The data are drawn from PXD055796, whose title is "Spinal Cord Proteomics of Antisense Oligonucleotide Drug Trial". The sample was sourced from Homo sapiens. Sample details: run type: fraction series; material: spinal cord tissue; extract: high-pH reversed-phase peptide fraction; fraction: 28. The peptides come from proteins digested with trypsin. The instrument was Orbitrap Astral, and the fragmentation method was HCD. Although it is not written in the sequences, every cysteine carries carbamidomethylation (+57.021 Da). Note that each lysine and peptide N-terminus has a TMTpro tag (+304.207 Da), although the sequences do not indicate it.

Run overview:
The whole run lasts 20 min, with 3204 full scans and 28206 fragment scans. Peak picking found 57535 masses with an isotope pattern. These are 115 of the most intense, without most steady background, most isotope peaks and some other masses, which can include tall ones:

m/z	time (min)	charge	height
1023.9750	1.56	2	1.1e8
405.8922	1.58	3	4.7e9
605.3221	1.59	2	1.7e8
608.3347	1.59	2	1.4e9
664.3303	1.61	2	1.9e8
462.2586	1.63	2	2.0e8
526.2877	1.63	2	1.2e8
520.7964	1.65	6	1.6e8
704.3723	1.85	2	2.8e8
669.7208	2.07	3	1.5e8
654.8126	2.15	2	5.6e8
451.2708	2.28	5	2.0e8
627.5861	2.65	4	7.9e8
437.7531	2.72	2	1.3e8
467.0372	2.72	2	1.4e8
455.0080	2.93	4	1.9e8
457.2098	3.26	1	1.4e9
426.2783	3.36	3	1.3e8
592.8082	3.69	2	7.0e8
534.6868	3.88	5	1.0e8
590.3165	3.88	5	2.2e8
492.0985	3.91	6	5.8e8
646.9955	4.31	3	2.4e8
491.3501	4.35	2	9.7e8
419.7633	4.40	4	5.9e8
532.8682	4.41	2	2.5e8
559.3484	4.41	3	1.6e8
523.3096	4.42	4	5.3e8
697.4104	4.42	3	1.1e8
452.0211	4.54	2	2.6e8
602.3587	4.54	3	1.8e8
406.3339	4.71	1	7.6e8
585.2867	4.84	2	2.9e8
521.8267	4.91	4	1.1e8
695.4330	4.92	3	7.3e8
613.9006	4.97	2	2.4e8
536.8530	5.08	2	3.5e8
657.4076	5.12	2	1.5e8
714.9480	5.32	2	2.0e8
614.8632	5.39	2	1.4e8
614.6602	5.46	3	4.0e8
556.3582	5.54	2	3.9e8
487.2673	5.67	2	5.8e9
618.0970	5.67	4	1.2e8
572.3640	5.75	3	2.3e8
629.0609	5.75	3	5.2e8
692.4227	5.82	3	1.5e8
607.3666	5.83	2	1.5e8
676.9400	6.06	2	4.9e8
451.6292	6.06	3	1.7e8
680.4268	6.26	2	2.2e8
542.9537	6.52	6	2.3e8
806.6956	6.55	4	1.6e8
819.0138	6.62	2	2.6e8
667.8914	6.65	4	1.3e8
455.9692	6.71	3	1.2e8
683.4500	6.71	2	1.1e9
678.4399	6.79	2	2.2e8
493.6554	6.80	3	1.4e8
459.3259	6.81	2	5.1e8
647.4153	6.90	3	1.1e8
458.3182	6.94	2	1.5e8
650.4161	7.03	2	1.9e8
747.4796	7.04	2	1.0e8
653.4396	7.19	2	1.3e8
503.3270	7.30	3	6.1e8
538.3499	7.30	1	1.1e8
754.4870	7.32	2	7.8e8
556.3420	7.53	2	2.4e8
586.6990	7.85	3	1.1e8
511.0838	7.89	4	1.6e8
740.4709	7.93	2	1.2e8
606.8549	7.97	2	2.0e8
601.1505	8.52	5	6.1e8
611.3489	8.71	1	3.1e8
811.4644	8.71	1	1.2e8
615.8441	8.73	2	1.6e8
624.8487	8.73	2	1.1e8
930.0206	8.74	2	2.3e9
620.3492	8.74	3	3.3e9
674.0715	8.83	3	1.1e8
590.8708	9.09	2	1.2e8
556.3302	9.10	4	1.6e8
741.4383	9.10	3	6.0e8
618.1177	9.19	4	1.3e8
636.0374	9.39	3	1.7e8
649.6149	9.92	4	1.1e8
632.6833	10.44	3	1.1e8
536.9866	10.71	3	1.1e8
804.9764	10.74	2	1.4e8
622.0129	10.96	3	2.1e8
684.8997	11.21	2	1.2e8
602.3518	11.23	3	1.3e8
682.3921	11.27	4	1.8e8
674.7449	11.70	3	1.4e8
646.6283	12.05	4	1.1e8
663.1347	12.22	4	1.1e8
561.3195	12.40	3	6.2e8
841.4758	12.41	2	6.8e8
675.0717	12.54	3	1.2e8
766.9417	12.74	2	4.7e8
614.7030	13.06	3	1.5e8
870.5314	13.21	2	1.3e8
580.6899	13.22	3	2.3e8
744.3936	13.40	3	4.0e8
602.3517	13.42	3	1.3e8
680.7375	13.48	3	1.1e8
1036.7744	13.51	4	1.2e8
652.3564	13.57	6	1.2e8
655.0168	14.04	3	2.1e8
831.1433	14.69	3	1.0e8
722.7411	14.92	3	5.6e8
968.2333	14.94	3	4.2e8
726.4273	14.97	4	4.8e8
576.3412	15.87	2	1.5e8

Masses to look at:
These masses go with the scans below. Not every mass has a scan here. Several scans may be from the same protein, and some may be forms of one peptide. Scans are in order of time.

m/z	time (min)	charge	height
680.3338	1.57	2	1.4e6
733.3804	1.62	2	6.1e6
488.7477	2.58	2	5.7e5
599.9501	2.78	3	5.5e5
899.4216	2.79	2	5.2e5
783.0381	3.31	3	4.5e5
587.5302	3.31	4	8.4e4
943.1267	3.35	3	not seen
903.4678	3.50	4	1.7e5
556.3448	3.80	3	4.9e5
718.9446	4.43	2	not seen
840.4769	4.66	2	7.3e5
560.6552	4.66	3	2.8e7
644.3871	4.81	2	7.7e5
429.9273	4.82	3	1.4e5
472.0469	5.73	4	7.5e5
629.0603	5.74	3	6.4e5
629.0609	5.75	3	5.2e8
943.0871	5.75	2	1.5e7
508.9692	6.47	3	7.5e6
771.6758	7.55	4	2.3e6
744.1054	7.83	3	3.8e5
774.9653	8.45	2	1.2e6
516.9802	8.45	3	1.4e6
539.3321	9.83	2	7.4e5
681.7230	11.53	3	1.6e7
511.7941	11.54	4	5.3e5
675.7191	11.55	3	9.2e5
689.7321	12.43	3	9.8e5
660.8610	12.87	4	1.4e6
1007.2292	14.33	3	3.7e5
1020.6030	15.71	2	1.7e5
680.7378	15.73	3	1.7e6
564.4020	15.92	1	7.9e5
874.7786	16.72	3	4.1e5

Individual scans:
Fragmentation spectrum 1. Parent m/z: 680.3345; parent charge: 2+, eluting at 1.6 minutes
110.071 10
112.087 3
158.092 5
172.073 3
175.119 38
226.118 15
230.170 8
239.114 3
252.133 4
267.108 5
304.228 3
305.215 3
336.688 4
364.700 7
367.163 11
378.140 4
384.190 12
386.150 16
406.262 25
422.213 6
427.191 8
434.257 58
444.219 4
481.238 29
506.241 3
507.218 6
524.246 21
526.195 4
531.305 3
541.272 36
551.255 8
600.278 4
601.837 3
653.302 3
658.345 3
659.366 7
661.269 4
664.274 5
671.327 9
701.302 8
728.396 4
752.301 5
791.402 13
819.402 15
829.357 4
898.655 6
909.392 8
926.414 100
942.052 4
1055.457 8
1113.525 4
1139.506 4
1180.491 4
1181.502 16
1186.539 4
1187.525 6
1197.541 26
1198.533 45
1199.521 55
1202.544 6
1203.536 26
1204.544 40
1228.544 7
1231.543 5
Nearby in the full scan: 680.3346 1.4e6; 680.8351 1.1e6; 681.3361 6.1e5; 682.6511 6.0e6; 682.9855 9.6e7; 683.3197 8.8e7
Top hit: EPQCPPGDR (confidence 99%)
Source protein: Inositol-trisphosphate 3-kinase B (ITPKB, P27987)
Fragment matches: 112.09 is immonium R-NH3, 158.09 is y_1-NH3, 175.12 is y_1, 226.12 is PQ internal, 252.13 is PPG internal, 305.22 is intact tag, 367.16 is PPGD internal, 386.15 is PQC internal, 406.26 is a_1, 427.19 is y_4-NH3, 434.26 is b_1, 444.22 is y_4, 524.25 is y_5-NH3, 531.31 is b_2, 541.27 is y_5, 659.37 is b_3, 671.33 is prec-H2O++, 701.30 is y_6, 791.40 is a_4, 819.40 is b_4, 829.36 is y_7, 909.39 is y_8-NH3, 926.41 is y_8

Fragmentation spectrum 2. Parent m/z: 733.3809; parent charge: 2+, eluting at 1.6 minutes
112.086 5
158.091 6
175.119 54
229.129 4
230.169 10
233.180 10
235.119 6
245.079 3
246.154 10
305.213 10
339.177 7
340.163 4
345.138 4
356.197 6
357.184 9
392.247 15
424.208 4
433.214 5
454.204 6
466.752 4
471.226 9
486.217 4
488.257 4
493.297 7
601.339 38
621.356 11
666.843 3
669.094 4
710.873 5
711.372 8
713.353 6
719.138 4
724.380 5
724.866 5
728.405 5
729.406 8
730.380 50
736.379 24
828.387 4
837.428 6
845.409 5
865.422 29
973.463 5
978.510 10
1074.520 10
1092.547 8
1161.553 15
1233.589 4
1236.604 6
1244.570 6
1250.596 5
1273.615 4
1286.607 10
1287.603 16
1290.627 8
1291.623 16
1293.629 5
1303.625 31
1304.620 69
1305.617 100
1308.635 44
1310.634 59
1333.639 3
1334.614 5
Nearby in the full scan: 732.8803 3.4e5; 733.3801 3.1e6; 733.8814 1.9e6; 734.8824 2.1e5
Top hit: STQDEINQAR (confidence 99%)
Source protein: Epidermal growth factor receptor substrate 15-like 1 (EPS15L1, Q9UBC2)
Fragment matches: 112.09 is immonium R-NH3, 158.09 is y_1-NH3, 175.12 is y_1, 229.13 is y_2-NH3, 246.15 is y_2, 305.21 is intact tag, 345.14 is TQD internal, 357.18 is y_3-NH3, 392.25 is b_1, 471.23 is y_4-NH3, 486.22 is QDEI internal, 488.26 is y_4, 493.30 is b_2, 601.34 is y_5, 621.36 is b_3, 713.35 is y_6-NH3, 724.38 is prec-H2O++, 724.87 is prec-NH3++, 730.38 is y_6, 736.38 is b_4, 828.39 is y_7-NH3, 837.43 is a_5, 845.41 is y_7, 865.42 is b_5, 973.46 is y_8, 978.51 is b_6, 1074.52 is y_9, 1092.55 is b_7, 1273.62 is b_9-H2O, 1291.62 is b_9

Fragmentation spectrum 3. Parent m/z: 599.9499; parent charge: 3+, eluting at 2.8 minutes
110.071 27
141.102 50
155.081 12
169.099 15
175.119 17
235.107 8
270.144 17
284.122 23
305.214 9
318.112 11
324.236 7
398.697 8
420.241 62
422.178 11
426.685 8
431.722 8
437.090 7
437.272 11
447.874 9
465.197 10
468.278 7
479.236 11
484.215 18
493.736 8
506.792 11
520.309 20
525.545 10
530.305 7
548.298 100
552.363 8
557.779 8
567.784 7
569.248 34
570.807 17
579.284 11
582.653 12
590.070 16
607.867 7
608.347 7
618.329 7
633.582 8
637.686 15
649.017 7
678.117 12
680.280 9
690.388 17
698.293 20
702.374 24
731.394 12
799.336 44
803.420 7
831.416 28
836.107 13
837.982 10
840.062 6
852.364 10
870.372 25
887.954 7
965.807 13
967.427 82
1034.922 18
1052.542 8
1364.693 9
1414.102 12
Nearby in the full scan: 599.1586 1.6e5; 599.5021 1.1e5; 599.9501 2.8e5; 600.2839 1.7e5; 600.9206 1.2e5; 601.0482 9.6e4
Top hit: DQPGEPATEFSCR (confidence 99%)
Source protein: Chondroitin sulfate proteoglycan 4 (CSPG4, Q6UVK1)
Fragment matches: 155.08 is PG internal, 175.12 is y_1, 235.11 is FS internal, 270.14 is PAT internal, 284.12 is PGE internal, 305.21 is intact tag, 420.24 is b_1, 422.18 is y_3, 426.69 is y_7-H2O++, 465.20 is TEFS internal, 484.22 is y_8++, 520.31 is a_2, 548.30 is b_2, 569.25 is y_4, 680.28 is y_5-H2O, 698.29 is y_5, 702.37 is b_4, 799.34 is y_6, 803.42 is a_5, 831.42 is b_5, 852.36 is y_7-H2O, 870.37 is y_7, 967.43 is y_8

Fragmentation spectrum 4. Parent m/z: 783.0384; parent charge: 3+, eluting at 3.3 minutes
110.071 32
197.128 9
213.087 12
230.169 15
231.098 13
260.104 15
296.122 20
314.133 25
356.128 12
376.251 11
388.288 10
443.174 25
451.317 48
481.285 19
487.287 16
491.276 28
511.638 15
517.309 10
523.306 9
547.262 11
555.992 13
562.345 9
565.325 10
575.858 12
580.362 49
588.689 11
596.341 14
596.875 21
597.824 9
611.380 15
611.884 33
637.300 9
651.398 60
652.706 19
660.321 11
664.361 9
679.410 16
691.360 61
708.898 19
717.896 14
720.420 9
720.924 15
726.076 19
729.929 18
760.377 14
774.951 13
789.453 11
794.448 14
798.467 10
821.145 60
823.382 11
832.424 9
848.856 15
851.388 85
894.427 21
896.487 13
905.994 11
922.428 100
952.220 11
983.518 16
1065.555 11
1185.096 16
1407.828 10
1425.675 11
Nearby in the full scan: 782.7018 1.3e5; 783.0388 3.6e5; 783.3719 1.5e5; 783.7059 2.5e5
Top hit: ADEACAPDTESNMAEK (confidence 99%)
Source protein: Diacylglycerol kinase gamma (DGKG, P49619)
Fragment matches: 296.12 is PDT-H2O internal, 314.13 is PDT internal, 376.25 is b_1, 443.17 is PDTE internal, 451.32 is y_1, 491.28 is b_2, 562.35 is y_2-H2O, 580.36 is y_2, 651.40 is y_3, 691.36 is b_4, 851.39 is b_5, 894.43 is a_6, 896.49 is y_5, 922.43 is b_6, 983.52 is y_6, 1425.68 is y_10

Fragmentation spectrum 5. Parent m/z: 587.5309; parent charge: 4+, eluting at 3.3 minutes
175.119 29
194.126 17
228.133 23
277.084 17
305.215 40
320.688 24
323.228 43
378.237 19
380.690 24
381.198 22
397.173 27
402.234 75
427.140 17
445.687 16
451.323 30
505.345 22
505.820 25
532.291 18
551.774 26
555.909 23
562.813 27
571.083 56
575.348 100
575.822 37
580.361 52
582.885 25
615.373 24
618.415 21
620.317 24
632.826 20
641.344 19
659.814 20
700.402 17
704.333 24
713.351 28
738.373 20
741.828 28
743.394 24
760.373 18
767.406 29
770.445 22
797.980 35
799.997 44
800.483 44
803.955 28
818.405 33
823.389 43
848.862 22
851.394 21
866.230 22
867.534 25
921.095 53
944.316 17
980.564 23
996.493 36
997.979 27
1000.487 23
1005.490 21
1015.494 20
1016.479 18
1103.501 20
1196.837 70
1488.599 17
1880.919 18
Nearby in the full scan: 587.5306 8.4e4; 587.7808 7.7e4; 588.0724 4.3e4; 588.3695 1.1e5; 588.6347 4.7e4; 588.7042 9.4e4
The same neutral mass as scan 4, in a different charge state and at about the same time. Shared peaks include that scan's b_5, y_1 and y_2.
Top hit: ADEACAPDTESNMAEK (confidence 90%)
Source protein: Diacylglycerol kinase gamma (DGKG, P49619)
Fragment matches: 305.22 is intact tag, 451.32 is y_1, 580.36 is y_2, 713.35 is y_10++, 851.39 is b_5

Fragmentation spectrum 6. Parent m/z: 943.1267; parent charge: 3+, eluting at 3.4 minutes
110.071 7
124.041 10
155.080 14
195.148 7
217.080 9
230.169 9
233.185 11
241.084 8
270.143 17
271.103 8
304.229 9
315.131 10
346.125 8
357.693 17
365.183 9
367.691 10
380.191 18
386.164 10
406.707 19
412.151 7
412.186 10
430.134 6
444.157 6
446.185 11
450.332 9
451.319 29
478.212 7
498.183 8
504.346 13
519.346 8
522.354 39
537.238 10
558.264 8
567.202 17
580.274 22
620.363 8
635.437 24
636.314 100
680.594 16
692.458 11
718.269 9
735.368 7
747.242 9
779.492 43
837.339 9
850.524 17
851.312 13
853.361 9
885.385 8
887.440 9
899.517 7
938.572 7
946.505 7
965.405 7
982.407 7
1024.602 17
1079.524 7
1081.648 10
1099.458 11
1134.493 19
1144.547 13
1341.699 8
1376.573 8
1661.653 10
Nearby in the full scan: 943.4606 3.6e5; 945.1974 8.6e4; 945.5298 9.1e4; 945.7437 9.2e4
Top hit: SEDPPGQEAGSEEEGSSASGLAK (confidence 90%)
Source protein: Clustered mitochondria protein homolog (CLUH, O75153)
Fragment matches: 315.13 is GQE internal, 346.13 is SEE internal, 380.19 is PPGQ internal, 386.16 is GQEA internal, 451.32 is y_1, 504.35 is y_2-H2O, 522.35 is y_2, 580.27 is PPGQEA internal, 635.44 is y_3, 636.31 is b_3, 692.46 is y_4, 779.49 is y_5, 850.52 is y_6, 887.44 is b_6, 1024.60 is y_8, 1144.55 is b_8

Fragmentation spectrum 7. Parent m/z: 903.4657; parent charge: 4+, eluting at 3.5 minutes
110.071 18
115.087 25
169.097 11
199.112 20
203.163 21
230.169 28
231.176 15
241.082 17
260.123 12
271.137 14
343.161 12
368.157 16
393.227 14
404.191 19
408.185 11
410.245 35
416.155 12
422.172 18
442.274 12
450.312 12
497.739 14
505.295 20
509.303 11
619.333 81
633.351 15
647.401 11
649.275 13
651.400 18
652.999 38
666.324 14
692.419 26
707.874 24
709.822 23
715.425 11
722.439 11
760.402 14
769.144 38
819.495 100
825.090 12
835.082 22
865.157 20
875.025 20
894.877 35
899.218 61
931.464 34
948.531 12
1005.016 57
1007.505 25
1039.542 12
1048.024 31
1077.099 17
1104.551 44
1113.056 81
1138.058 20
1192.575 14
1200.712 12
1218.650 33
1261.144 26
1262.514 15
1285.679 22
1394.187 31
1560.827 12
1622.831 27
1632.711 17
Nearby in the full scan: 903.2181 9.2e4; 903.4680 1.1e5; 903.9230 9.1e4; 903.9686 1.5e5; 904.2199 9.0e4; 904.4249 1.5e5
Top hit: AEGAATEEEGTPKESEPQAAAEPAEAK (confidence 90%)
Source protein: Brain acid soluble protein 1 (BASP1, P80723)
Fragment matches: 343.16 is AAAE internal, 410.25 is y_5++, 505.30 is b_2, 633.35 is b_4, 651.40 is y_3, 722.44 is y_4, 819.50 is y_5, 899.22 is prec-NH3++++, 948.53 is y_6, 1005.02 is b_14++, 1039.54 is b_15-H2O++, 1104.55 is b_16-NH3++, 1113.06 is b_16++, 1192.58 is b_9, 1261.14 is b_19++

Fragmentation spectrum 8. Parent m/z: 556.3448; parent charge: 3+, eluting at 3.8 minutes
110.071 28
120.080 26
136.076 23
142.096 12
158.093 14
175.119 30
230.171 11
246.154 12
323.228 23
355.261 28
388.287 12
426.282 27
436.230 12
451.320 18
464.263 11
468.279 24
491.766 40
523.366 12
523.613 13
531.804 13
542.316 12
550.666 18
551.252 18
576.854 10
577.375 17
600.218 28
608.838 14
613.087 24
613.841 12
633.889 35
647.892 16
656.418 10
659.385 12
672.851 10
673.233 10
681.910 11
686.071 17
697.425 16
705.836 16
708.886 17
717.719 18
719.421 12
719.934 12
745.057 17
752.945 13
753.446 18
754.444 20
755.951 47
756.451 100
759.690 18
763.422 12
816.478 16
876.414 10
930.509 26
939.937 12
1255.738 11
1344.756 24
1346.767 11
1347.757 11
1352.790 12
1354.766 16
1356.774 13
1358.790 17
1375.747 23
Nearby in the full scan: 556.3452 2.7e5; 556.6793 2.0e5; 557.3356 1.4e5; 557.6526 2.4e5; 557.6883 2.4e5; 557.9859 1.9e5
Top hit: KNPGFAAVVR (confidence 99%)
Source protein: FYVE, RhoGEF and PH domain-containing protein 6 (FGD6, Q6ZV73)
Fragment matches: 120.08 is immonium F, 158.09 is y_1-NH3, 175.12 is y_1, 426.28 is b_2++, 550.67 is prec-NH3+++, 576.85 is b_5++, 647.89 is b_7++, 697.43 is b_8++, 719.42 is y_7, 816.48 is y_8, 930.51 is y_9

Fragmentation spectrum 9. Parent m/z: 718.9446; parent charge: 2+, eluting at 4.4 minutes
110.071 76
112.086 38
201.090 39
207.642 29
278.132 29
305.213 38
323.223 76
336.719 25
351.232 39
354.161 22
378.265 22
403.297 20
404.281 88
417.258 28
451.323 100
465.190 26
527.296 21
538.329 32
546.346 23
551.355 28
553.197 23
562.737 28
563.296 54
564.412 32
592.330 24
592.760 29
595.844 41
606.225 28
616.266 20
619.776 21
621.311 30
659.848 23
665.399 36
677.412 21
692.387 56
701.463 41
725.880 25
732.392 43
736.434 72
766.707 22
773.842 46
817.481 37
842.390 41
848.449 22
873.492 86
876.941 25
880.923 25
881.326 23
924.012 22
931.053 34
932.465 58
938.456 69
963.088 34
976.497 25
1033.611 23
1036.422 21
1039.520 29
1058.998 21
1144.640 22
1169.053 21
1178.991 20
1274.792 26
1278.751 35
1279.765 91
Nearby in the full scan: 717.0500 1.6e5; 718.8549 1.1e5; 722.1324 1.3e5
Top hit: VFNAHIK (confidence 99%)
Source protein: Dihydrolipoyllysine-residue acetyltransferase component of pyruvate dehydrogenase complex, mitochondrial (DLAT, P10515)
Fragment matches: 110.07 is immonium H, 305.21 is intact tag, 404.28 is b_1, 451.32 is y_1, 551.36 is b_2, 564.41 is y_2, 665.40 is b_3, 701.46 is y_3, 736.43 is b_4, 873.49 is b_5, 1033.61 is y_6

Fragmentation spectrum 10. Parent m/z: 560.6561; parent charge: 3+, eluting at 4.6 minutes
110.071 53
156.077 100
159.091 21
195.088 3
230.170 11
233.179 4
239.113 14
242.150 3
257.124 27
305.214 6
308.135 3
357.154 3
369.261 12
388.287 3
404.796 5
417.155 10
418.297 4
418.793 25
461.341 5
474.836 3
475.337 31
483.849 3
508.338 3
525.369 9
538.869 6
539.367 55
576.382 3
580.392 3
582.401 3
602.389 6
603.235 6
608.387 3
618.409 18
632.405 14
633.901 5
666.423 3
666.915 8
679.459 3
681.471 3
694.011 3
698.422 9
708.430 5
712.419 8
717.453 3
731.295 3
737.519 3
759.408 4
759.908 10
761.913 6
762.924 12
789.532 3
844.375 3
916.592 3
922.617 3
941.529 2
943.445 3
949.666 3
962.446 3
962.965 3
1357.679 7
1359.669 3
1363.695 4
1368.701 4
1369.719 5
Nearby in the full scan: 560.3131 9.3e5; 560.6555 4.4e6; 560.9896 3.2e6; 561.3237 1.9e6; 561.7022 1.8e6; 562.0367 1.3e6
Top hit: KVIQWCTH (confidence 99%)
Source protein: S-phase kinase-associated protein 1 (SKP1, P63208)
Fragment matches: 110.07 is immonium H, 156.08 is y_1, 159.09 is immonium W, 239.11 is y_2-H2O, 242.15 is IQ internal, 257.12 is y_2, 305.21 is intact tag, 369.26 is b_1++, 417.16 is y_3, 418.79 is b_2++, 475.34 is b_3++, 539.37 is b_4++, 603.24 is y_4, 632.41 is b_5++, 712.42 is b_6++, 731.30 is y_5, 737.52 is b_1, 844.38 is y_6, 943.45 is y_7, 949.67 is b_3

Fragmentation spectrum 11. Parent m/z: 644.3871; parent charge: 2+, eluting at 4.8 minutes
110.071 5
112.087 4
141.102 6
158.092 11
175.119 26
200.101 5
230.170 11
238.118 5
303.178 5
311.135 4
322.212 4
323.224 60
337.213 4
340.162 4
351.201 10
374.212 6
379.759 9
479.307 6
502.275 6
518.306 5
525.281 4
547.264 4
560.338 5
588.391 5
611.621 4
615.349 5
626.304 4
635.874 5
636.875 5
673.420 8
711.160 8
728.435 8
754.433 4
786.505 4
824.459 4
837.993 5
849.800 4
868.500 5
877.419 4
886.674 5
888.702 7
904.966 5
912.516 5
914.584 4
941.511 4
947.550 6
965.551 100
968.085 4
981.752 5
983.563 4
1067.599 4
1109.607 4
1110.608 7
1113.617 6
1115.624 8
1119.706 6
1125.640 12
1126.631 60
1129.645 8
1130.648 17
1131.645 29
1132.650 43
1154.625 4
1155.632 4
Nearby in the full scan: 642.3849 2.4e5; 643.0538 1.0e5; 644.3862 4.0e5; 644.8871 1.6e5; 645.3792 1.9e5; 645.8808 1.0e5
Top hit: PASLIQAQR (confidence 90%)
Source protein: 6-phosphogluconate dehydrogenase, decarboxylating (PGD, P52209)
Fragment matches: 112.09 is immonium R-NH3, 158.09 is y_1-NH3, 175.12 is y_1, 303.18 is y_2, 374.21 is y_3, 502.28 is y_4, 560.34 is b_3, 615.35 is y_5, 635.87 is prec-NH3++, 673.42 is b_4, 728.44 is y_6, 786.51 is b_5, 868.50 is y_8-H2O

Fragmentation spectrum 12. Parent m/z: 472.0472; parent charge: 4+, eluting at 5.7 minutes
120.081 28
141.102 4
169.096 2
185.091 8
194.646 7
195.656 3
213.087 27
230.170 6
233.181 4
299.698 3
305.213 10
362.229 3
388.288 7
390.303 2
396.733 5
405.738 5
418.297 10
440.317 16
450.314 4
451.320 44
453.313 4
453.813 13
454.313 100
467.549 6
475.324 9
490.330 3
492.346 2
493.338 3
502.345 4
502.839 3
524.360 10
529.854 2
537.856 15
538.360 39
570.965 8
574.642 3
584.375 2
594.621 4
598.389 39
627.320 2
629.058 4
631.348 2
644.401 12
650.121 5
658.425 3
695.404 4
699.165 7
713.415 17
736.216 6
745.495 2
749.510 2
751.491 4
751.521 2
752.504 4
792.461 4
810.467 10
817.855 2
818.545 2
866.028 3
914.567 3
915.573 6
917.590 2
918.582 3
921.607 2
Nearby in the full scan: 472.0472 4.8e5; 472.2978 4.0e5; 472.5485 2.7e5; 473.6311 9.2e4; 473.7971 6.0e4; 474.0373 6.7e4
Top hit: IGKPAPDFK (confidence 99%)
Source protein: Peroxiredoxin-2 (PRDX2, P32119)
Fragment matches: 120.08 is immonium F, 141.10 is PA-CO internal, 169.10 is PA internal, 185.09 is PD-CO internal, 213.09 is PD internal, 299.70 is y_2++, 305.21 is intact tag, 390.30 is a_1, 396.73 is y_4-H2O++, 405.74 is y_4++, 418.30 is b_1, 451.32 is y_1, 454.31 is b_3++, 467.55 is prec-H2O++++, 475.32 is b_2, 490.33 is GK internal, 502.84 is b_4++, 538.36 is b_5++, 598.39 is y_2, 629.06 is prec+++, 644.40 is b_7++, 658.43 is GKPA internal, 695.40 is y_3-H2O, 713.42 is y_3, 792.46 is y_4-H2O, 810.47 is y_4

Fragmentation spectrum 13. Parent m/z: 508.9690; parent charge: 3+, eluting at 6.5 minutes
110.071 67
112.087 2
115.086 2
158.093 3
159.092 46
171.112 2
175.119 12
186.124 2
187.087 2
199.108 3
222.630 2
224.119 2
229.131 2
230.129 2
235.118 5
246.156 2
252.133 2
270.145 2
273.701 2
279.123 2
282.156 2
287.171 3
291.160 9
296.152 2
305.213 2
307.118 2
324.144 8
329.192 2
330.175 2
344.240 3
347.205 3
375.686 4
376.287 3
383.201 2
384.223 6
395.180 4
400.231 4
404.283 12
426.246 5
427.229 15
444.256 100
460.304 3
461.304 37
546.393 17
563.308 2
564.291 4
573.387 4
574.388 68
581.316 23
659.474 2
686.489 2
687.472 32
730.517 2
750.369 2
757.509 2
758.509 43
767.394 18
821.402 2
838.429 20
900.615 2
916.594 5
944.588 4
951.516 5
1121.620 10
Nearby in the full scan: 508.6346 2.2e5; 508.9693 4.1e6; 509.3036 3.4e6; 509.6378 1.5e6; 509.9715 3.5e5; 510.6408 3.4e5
Top hit: VGIIAWHPTAR (confidence 99%)
Source protein: Coronin-1B (CORO1B, Q9BR76)
Fragment matches: 110.07 is immonium H, 112.09 is immonium R-NH3, 158.09 is y_1-NH3, 159.09 is immonium W, 171.11 is GI internal, 175.12 is y_1, 199.11 is PT internal, 222.63 is y_4++, 229.13 is y_2-NH3, 235.12 is HP internal, 246.16 is y_2, 252.13 is PTA-H2O internal, 270.15 is PTA internal, 282.16 is y_5-H2O++, 291.16 is y_5++, 296.15 is WH-CO internal, 305.21 is intact tag, 324.14 is WH internal, 329.19 is y_3-H2O, 330.18 is y_3-NH3, 347.21 is y_3, 375.69 is y_6-NH3++, 376.29 is a_1, 395.18 is AWH internal, 404.28 is b_1, 426.25 is y_4-H2O, 427.23 is y_4-NH3, 444.26 is y_4, 461.30 is b_2, 546.39 is a_3, 563.31 is y_5-H2O, 564.29 is y_5-NH3, 574.39 is b_3, 581.32 is y_5, 659.47 is a_4, 687.47 is b_4, 730.52 is a_5, 750.37 is y_6-NH3, 758.51 is b_5, 767.39 is y_6, 821.40 is y_7-NH3, 838.43 is y_7, 916.59 is a_6, 944.59 is b_6, 951.52 is y_8, 1121.62 is y_10

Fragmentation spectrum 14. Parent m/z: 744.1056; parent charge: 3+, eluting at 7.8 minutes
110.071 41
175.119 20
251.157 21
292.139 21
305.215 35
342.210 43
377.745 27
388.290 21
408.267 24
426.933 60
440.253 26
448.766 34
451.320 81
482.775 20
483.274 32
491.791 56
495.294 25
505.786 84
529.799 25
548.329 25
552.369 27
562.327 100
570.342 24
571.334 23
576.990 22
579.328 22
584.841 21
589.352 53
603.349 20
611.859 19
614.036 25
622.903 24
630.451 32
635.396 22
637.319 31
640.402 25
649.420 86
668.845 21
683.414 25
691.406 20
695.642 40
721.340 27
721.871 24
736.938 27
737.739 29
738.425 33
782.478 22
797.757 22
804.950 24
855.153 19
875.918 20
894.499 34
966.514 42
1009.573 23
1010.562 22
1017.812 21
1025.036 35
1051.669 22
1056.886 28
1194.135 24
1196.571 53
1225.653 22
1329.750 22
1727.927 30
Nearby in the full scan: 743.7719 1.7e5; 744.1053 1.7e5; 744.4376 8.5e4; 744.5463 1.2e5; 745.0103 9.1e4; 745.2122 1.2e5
Top hit: HQLVGGNLVIMNPTK via the M+1 peak (confidence 99%)
Source protein: Contactin-2 (CNTN2, Q02246)
Fragment matches: 110.07 is immonium H, 305.22 is intact tag, 342.21 is b_3++, 440.25 is b_6-NH3++, 448.77 is b_6++, 451.32 is y_1, 495.29 is y_6-H2O++, 505.79 is b_7++, 552.37 is y_2, 562.33 is b_8++, 570.34 is b_2, 603.35 is b_9-NH3++, 611.86 is b_9++, 649.42 is y_3, 683.41 is b_3, 782.48 is b_4, 894.50 is y_5, 1010.56 is b_7

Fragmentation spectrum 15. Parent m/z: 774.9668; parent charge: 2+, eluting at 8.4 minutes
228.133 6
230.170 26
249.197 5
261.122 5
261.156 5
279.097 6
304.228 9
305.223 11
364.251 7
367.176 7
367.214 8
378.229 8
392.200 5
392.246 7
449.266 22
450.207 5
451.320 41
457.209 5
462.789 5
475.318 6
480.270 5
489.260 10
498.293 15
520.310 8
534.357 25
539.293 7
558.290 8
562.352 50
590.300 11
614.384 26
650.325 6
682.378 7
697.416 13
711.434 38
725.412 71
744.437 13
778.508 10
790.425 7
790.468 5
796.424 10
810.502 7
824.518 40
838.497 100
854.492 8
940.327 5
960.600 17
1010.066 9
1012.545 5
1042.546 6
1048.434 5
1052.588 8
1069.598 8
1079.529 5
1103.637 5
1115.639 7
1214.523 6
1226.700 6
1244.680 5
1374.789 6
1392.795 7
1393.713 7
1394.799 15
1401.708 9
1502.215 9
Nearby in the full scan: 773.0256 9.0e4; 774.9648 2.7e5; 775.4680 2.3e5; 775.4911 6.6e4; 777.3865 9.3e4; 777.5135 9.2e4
Top hit: SGLYLPYK (confidence 99%)
Source protein: 5'-nucleotidase (NT5E, P21589)
Fragment matches: 261.12 is PY internal, 364.25 is a_1, 392.25 is b_1, 449.27 is b_2, 451.32 is y_1, 534.36 is a_3, 562.35 is b_3, 614.38 is y_2, 697.42 is a_4, 711.43 is y_3, 725.41 is b_4, 810.50 is a_5, 824.52 is y_4, 838.50 is b_5

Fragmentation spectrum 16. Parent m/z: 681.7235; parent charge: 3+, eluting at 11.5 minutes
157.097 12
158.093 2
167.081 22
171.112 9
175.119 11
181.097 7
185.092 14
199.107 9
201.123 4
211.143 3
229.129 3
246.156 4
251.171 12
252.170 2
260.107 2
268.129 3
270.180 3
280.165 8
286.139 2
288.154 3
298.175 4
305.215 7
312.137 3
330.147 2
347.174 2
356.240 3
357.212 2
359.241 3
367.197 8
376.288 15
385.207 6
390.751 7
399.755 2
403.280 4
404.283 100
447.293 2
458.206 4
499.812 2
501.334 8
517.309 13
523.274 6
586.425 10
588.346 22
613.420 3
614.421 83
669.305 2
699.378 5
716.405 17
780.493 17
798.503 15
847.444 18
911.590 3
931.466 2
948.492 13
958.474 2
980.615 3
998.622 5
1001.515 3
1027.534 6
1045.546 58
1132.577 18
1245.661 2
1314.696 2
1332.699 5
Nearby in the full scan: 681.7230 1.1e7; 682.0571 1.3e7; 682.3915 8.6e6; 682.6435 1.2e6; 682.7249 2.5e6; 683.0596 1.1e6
Top hit: VPLPSLSPTMQAGTIAR (confidence 99%)
Source protein: Dihydrolipoyllysine-residue acetyltransferase component of pyruvate dehydrogenase complex, mitochondrial (DLAT, P10515)
Fragment matches: 157.10 is PS-CO internal, 158.09 is y_1-NH3, 167.08 is PS-H2O internal, 171.11 is PT-CO internal, 175.12 is y_1, 181.10 is PT-H2O internal, 185.09 is PS internal, 199.11 is PT internal, 201.12 is SL internal, 211.14 is PL internal, 229.13 is y_2-NH3, 246.16 is y_2, 260.11 is MQ internal, 268.13 is SPT-H2O internal, 280.17 is LPS-H2O internal, 286.14 is SPT internal, 288.15 is SLS internal, 298.18 is LPS internal, 305.22 is intact tag, 312.14 is PTM-H2O internal, 330.15 is PTM internal, 359.24 is y_3, 376.29 is a_1, 385.21 is PSLS internal, 404.28 is b_1, 458.21 is PTMQ internal, 501.33 is b_2, 517.31 is y_5, 523.27 is y_10++, 586.43 is a_3, 588.35 is y_6, 614.42 is b_3, 699.38 is y_7-NH3, 716.41 is y_7, 780.49 is b_5-H2O, 798.50 is b_5, 847.44 is y_8, 911.59 is b_6, 931.47 is y_9-NH3, 948.49 is y_9, 980.62 is b_7-H2O, 998.62 is b_7, 1027.53 is y_10-H2O, 1045.55 is y_10, 1132.58 is y_11, 1245.66 is y_12, 1314.70 is y_13-H2O, 1332.70 is y_13

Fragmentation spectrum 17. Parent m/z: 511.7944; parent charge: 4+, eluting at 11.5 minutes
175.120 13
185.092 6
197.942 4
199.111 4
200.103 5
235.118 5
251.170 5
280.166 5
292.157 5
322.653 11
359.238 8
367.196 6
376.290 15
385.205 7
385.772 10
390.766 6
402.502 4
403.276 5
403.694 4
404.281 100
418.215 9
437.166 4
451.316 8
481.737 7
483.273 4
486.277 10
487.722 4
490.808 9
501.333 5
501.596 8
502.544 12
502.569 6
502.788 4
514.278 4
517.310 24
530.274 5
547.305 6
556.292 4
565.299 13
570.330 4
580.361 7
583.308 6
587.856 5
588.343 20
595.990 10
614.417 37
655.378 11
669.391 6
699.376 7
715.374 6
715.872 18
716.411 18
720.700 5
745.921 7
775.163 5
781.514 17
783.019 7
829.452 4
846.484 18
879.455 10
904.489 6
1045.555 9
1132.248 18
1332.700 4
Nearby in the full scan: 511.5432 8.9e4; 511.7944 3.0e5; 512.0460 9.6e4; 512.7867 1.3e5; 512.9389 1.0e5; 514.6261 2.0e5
Top hit: VPLPSLSPTMQAGTIAR via the M+1 peak (confidence 99%)
Source protein: Dihydrolipoyllysine-residue acetyltransferase component of pyruvate dehydrogenase complex, mitochondrial (DLAT, P10515)
Fragment matches: 175.12 is y_1, 185.09 is PS internal, 200.10 is QA internal, 359.24 is y_3, 376.29 is a_1, 385.21 is PSLS internal, 404.28 is b_1, 501.33 is b_2, 517.31 is y_5, 570.33 is y_6-H2O, 583.31 is PSLSPT internal, 588.34 is y_6, 614.42 is b_3, 699.38 is y_7-NH3, 715.37 is y_14++, 715.87 is y_14++ M+1, 716.41 is y_7, 1045.56 is y_10, 1332.70 is y_13

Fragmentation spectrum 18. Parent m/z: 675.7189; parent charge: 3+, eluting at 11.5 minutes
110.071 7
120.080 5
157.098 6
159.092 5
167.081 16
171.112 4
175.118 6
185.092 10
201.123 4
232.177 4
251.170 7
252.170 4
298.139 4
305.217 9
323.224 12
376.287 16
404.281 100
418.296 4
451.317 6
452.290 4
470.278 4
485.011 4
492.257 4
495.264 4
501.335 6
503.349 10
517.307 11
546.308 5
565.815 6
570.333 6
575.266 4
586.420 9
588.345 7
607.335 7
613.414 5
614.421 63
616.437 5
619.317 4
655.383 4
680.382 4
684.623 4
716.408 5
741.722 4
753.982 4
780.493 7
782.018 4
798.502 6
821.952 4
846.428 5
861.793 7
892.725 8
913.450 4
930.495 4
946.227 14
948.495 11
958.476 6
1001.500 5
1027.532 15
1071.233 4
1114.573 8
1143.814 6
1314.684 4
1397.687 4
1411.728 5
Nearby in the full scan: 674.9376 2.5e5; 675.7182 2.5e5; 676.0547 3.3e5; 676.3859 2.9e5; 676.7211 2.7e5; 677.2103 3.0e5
Compared with scan 16, the neutral mass is about 18.01 Da lighter. Recurring here: scan 16's b_1, b_2, b_3, b_5, y_1, y_5, y_6 and y_7. Moved by the same mass: that scan's y_9 to 930.50, y_10 to 1027.53, y_11 to 1114.57, y_13 to 1314.68.
Top hit: VPLPSLSPT[Dehydrated]MQAGTIAR (confidence 75%) or VPLPSLS[Dehydrated]PTMQAGTIAR (confidence 10%) or anything else (confidence 15%)
The peaks do not settle the modification site.
Source protein: Dihydrolipoyllysine-residue acetyltransferase component of pyruvate dehydrogenase complex, mitochondrial (DLAT, P10515)
Fragment matches (best match): 157.10 is PS-CO internal, 167.08 is PS-H2O internal, 175.12 is y_1, 185.09 is PS internal, 201.12 is SL internal, 376.29 is a_1, 404.28 is b_1, 501.34 is b_2, 517.31 is y_5, 570.33 is y_6-H2O, 586.42 is a_3, 588.35 is y_6, 614.42 is b_3, 716.41 is y_7, 780.49 is b_5-H2O, 798.50 is b_5, 913.45 is y_9-NH3, 930.50 is y_9, 1027.53 is y_10, 1114.57 is y_11, 1314.68 is y_13, 1411.73 is y_14

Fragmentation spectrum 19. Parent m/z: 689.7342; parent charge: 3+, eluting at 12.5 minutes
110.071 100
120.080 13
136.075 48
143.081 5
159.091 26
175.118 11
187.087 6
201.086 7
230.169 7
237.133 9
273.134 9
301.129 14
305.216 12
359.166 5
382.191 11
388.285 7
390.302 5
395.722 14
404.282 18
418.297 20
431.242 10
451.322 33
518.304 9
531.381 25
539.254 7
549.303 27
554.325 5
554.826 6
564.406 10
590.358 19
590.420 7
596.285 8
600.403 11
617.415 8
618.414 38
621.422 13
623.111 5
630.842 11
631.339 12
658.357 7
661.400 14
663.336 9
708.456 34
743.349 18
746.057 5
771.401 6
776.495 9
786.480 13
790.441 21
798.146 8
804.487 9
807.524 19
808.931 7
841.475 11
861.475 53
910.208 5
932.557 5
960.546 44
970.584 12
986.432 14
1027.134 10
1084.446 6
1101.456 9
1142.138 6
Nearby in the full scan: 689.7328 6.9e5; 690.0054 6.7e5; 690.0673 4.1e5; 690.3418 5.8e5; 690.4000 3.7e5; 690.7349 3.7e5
Top hit: VWAEAVHYVSGLK (confidence 99%)
Source protein: Inhibitor of nuclear factor kappa-B kinase subunit alpha (CHUK, O15111)
Fragment matches: 110.07 is immonium H, 136.08 is immonium Y, 159.09 is immonium W, 201.09 is AE internal, 237.13 is VH internal, 273.13 is HY-CO internal, 301.13 is HY internal, 305.22 is intact tag, 404.28 is b_1, 451.32 is y_1, 549.30 is b_7++, 554.33 is y_7++, 554.83 is y_7++ M+1, 564.41 is y_2, 590.36 is b_2, 621.42 is y_3, 630.84 is b_8++, 631.34 is b_8++ M+1, 661.40 is b_3, 708.46 is y_4, 790.44 is b_4, 807.52 is y_5, 808.93 is b_12++, 861.48 is b_5, 932.56 is a_6, 960.55 is b_6, 970.58 is y_6

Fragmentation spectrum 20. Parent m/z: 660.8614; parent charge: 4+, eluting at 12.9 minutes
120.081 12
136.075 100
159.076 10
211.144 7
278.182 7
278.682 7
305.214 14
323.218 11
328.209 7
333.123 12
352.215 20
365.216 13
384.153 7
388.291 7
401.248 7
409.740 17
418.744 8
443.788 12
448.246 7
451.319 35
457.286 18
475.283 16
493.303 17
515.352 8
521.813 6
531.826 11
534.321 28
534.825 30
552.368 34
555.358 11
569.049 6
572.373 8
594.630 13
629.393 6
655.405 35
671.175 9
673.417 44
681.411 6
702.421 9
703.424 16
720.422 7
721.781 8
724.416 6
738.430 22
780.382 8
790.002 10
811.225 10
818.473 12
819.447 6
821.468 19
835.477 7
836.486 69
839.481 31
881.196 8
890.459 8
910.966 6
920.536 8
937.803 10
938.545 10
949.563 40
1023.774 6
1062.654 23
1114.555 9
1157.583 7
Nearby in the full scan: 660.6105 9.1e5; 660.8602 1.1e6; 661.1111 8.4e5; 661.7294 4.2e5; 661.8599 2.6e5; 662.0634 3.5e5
Top hit: no confident match

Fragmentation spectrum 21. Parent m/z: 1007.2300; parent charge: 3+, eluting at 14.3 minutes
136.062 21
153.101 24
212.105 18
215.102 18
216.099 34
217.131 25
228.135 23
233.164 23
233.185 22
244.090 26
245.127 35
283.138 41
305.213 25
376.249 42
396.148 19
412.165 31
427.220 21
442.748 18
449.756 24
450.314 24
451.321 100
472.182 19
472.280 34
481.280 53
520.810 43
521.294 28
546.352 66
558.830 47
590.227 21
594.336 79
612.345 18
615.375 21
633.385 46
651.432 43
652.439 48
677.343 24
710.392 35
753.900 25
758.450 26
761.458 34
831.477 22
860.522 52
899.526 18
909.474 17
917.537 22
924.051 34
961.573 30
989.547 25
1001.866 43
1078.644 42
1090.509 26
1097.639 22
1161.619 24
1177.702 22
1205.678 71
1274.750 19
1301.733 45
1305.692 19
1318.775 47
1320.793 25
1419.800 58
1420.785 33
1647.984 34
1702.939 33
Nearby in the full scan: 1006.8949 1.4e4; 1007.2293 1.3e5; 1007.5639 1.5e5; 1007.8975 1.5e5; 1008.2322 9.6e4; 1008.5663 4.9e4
Top hit: AVASLNTPFIPANPNMSPLESIK (confidence 90%)
Source protein: Bifunctional epoxide hydrolase 2 (EPHX2, P34913)
Fragment matches: 283.14 is PAN internal, 305.21 is intact tag, 376.25 is b_1, 427.22 is SPLE internal, 451.32 is y_1, 546.35 is b_3, 615.38 is b_4-H2O, 633.39 is b_4, 651.43 is y_3, 710.39 is y_10++, 860.52 is b_6, 961.57 is b_7, 1205.68 is b_9, 1301.73 is b_10-NH3, 1305.69 is y_9-NH3, 1318.78 is b_10, 1419.80 is y_10

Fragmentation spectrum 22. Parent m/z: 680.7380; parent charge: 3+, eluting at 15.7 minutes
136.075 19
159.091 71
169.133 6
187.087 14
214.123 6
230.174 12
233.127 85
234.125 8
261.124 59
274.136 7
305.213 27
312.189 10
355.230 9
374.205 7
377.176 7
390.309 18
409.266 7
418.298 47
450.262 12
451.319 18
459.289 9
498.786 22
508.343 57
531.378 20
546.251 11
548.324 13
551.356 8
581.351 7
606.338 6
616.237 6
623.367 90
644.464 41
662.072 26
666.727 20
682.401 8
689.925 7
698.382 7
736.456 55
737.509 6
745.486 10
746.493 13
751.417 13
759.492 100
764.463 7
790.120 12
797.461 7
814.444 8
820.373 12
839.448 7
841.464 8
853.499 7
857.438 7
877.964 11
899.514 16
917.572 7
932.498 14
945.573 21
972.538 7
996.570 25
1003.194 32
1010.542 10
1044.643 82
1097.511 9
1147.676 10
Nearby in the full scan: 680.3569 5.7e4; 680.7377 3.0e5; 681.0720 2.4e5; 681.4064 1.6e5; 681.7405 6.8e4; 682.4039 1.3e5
Top hit: LILDWVPYIN[Deamidated]GK (confidence 99%)
Source protein: Cytochrome b-c1 complex subunit 10 (UQCR11, O14957)
Fragment matches: 136.08 is immonium Y, 159.09 is immonium W, 233.13 is PY-CO internal, 261.12 is PY internal, 305.21 is intact tag, 312.19 is y_3++, 374.21 is PYI internal, 390.31 is a_1, 418.30 is b_1, 450.26 is y_5++, 451.32 is y_1, 498.79 is y_6++, 508.34 is y_2, 531.38 is b_2, 548.32 is y_7++, 606.34 is y_3-NH3, 623.37 is y_3, 644.46 is b_3, 736.46 is y_4, 759.49 is b_4, 899.51 is y_5, 917.57 is a_5, 945.57 is b_5, 996.57 is y_6, 1044.64 is b_6

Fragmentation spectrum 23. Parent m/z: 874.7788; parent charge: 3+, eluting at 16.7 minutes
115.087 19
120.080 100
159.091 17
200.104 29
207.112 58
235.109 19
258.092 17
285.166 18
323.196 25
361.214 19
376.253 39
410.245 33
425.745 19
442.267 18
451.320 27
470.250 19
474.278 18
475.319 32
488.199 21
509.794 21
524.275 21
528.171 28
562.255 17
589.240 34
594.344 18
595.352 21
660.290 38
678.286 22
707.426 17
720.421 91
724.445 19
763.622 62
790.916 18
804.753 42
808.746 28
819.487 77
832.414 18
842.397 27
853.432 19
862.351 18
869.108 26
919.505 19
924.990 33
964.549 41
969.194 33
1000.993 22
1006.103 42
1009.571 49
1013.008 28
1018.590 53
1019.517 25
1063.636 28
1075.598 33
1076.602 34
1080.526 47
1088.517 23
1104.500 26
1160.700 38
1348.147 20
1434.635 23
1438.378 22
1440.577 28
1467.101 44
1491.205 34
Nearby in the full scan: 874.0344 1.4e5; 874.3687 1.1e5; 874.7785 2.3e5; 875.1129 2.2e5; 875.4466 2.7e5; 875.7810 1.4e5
Top hit: AVSTGVQAGIPMPCFTTALSFY (confidence 90%)
Source protein: 6-phosphogluconate dehydrogenase, decarboxylating (PGD, P52209)
Fragment matches: 120.08 is immonium F, 376.25 is b_1, 475.32 is b_2, 678.29 is PCFTTA internal, 720.42 is b_5, 819.49 is b_6, 869.11 is prec-NH3+++, 1018.59 is b_8, 1075.60 is b_9, 1076.60 is b_9 M+1, 1434.64 is y_12

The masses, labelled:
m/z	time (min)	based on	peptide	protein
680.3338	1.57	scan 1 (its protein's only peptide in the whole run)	EPQCPPGDR	ITPKB (rests on one peptide)
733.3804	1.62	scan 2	STQDEINQAR	EPS15L1
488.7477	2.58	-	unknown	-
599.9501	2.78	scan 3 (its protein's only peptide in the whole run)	DQPGEPATEFSCR	CSPG4 (rests on one peptide)
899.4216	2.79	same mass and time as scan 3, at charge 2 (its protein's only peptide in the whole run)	DQPGEPATEFSCR	CSPG4 (rests on one peptide)
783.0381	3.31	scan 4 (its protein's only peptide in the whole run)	ADEACAPDTESNMAEK	DGKG (rests on one peptide)
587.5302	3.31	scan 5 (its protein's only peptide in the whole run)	ADEACAPDTESNMAEK	DGKG (rests on one peptide)
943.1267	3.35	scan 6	SEDPPGQEAGSEEEGSSASGLAK	CLUH
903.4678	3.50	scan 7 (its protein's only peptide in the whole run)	AEGAATEEEGTPKESEPQAAAEPAEAK	BASP1 (rests on one peptide)
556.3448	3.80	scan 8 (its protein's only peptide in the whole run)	KNPGFAAVVR	FGD6 (rests on one peptide)
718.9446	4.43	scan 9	VFNAHIK	DLAT
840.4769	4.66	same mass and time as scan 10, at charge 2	KVIQWCTH	SKP1
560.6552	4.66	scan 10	KVIQWCTH	SKP1
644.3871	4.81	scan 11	PASLIQAQR	PGD
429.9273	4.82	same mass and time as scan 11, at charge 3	PASLIQAQR	PGD
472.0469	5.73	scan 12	IGKPAPDFK	PRDX2
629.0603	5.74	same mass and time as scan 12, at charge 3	IGKPAPDFK	PRDX2
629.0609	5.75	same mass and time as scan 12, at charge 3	IGKPAPDFK	PRDX2
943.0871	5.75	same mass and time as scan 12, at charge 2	IGKPAPDFK	PRDX2
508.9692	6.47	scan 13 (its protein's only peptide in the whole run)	VGIIAWHPTAR	CORO1B (rests on one peptide)
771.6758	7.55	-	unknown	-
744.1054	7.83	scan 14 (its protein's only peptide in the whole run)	HQLVGGNLVIMNPTK via the M+1 peak	CNTN2 (rests on one peptide)
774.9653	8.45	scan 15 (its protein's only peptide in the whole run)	SGLYLPYK	NT5E (rests on one peptide)
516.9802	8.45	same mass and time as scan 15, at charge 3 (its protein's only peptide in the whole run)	SGLYLPYK	NT5E (rests on one peptide)
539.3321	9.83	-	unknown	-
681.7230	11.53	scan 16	VPLPSLSPTMQAGTIAR	DLAT
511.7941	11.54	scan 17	VPLPSLSPTMQAGTIAR via the M+1 peak	DLAT
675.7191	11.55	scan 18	VPLPSLSPT[Dehydrated]MQAGTIAR (site uncertain)	DLAT
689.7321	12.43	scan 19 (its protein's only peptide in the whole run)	VWAEAVHYVSGLK	CHUK (rests on one peptide)
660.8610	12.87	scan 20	unknown	-
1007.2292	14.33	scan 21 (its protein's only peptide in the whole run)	AVASLNTPFIPANPNMSPLESIK	EPHX2 (rests on one peptide)
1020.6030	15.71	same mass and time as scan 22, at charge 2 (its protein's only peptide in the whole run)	LILDWVPYIN[Deamidated]GK	UQCR11 (rests on one peptide)
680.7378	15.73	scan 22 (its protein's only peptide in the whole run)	LILDWVPYIN[Deamidated]GK	UQCR11 (rests on one peptide)
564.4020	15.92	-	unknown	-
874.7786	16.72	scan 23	AVSTGVQAGIPMPCFTTALSFY	PGD

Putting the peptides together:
- Scans 9, 16, 17 and 18: 2 peptides of Dihydrolipoyllysine-residue acetyltransferase component of pyruvate dehydrogenase complex, mitochondrial (DLAT, P10515). These scans cover residues 94-110 and 526-532 of its 647 residues.
- Scans 11 and 23: 2 peptides of 6-phosphogluconate dehydrogenase, decarboxylating (PGD, P52209). These scans cover residues 409-430 and 439-447 of its 483 residues.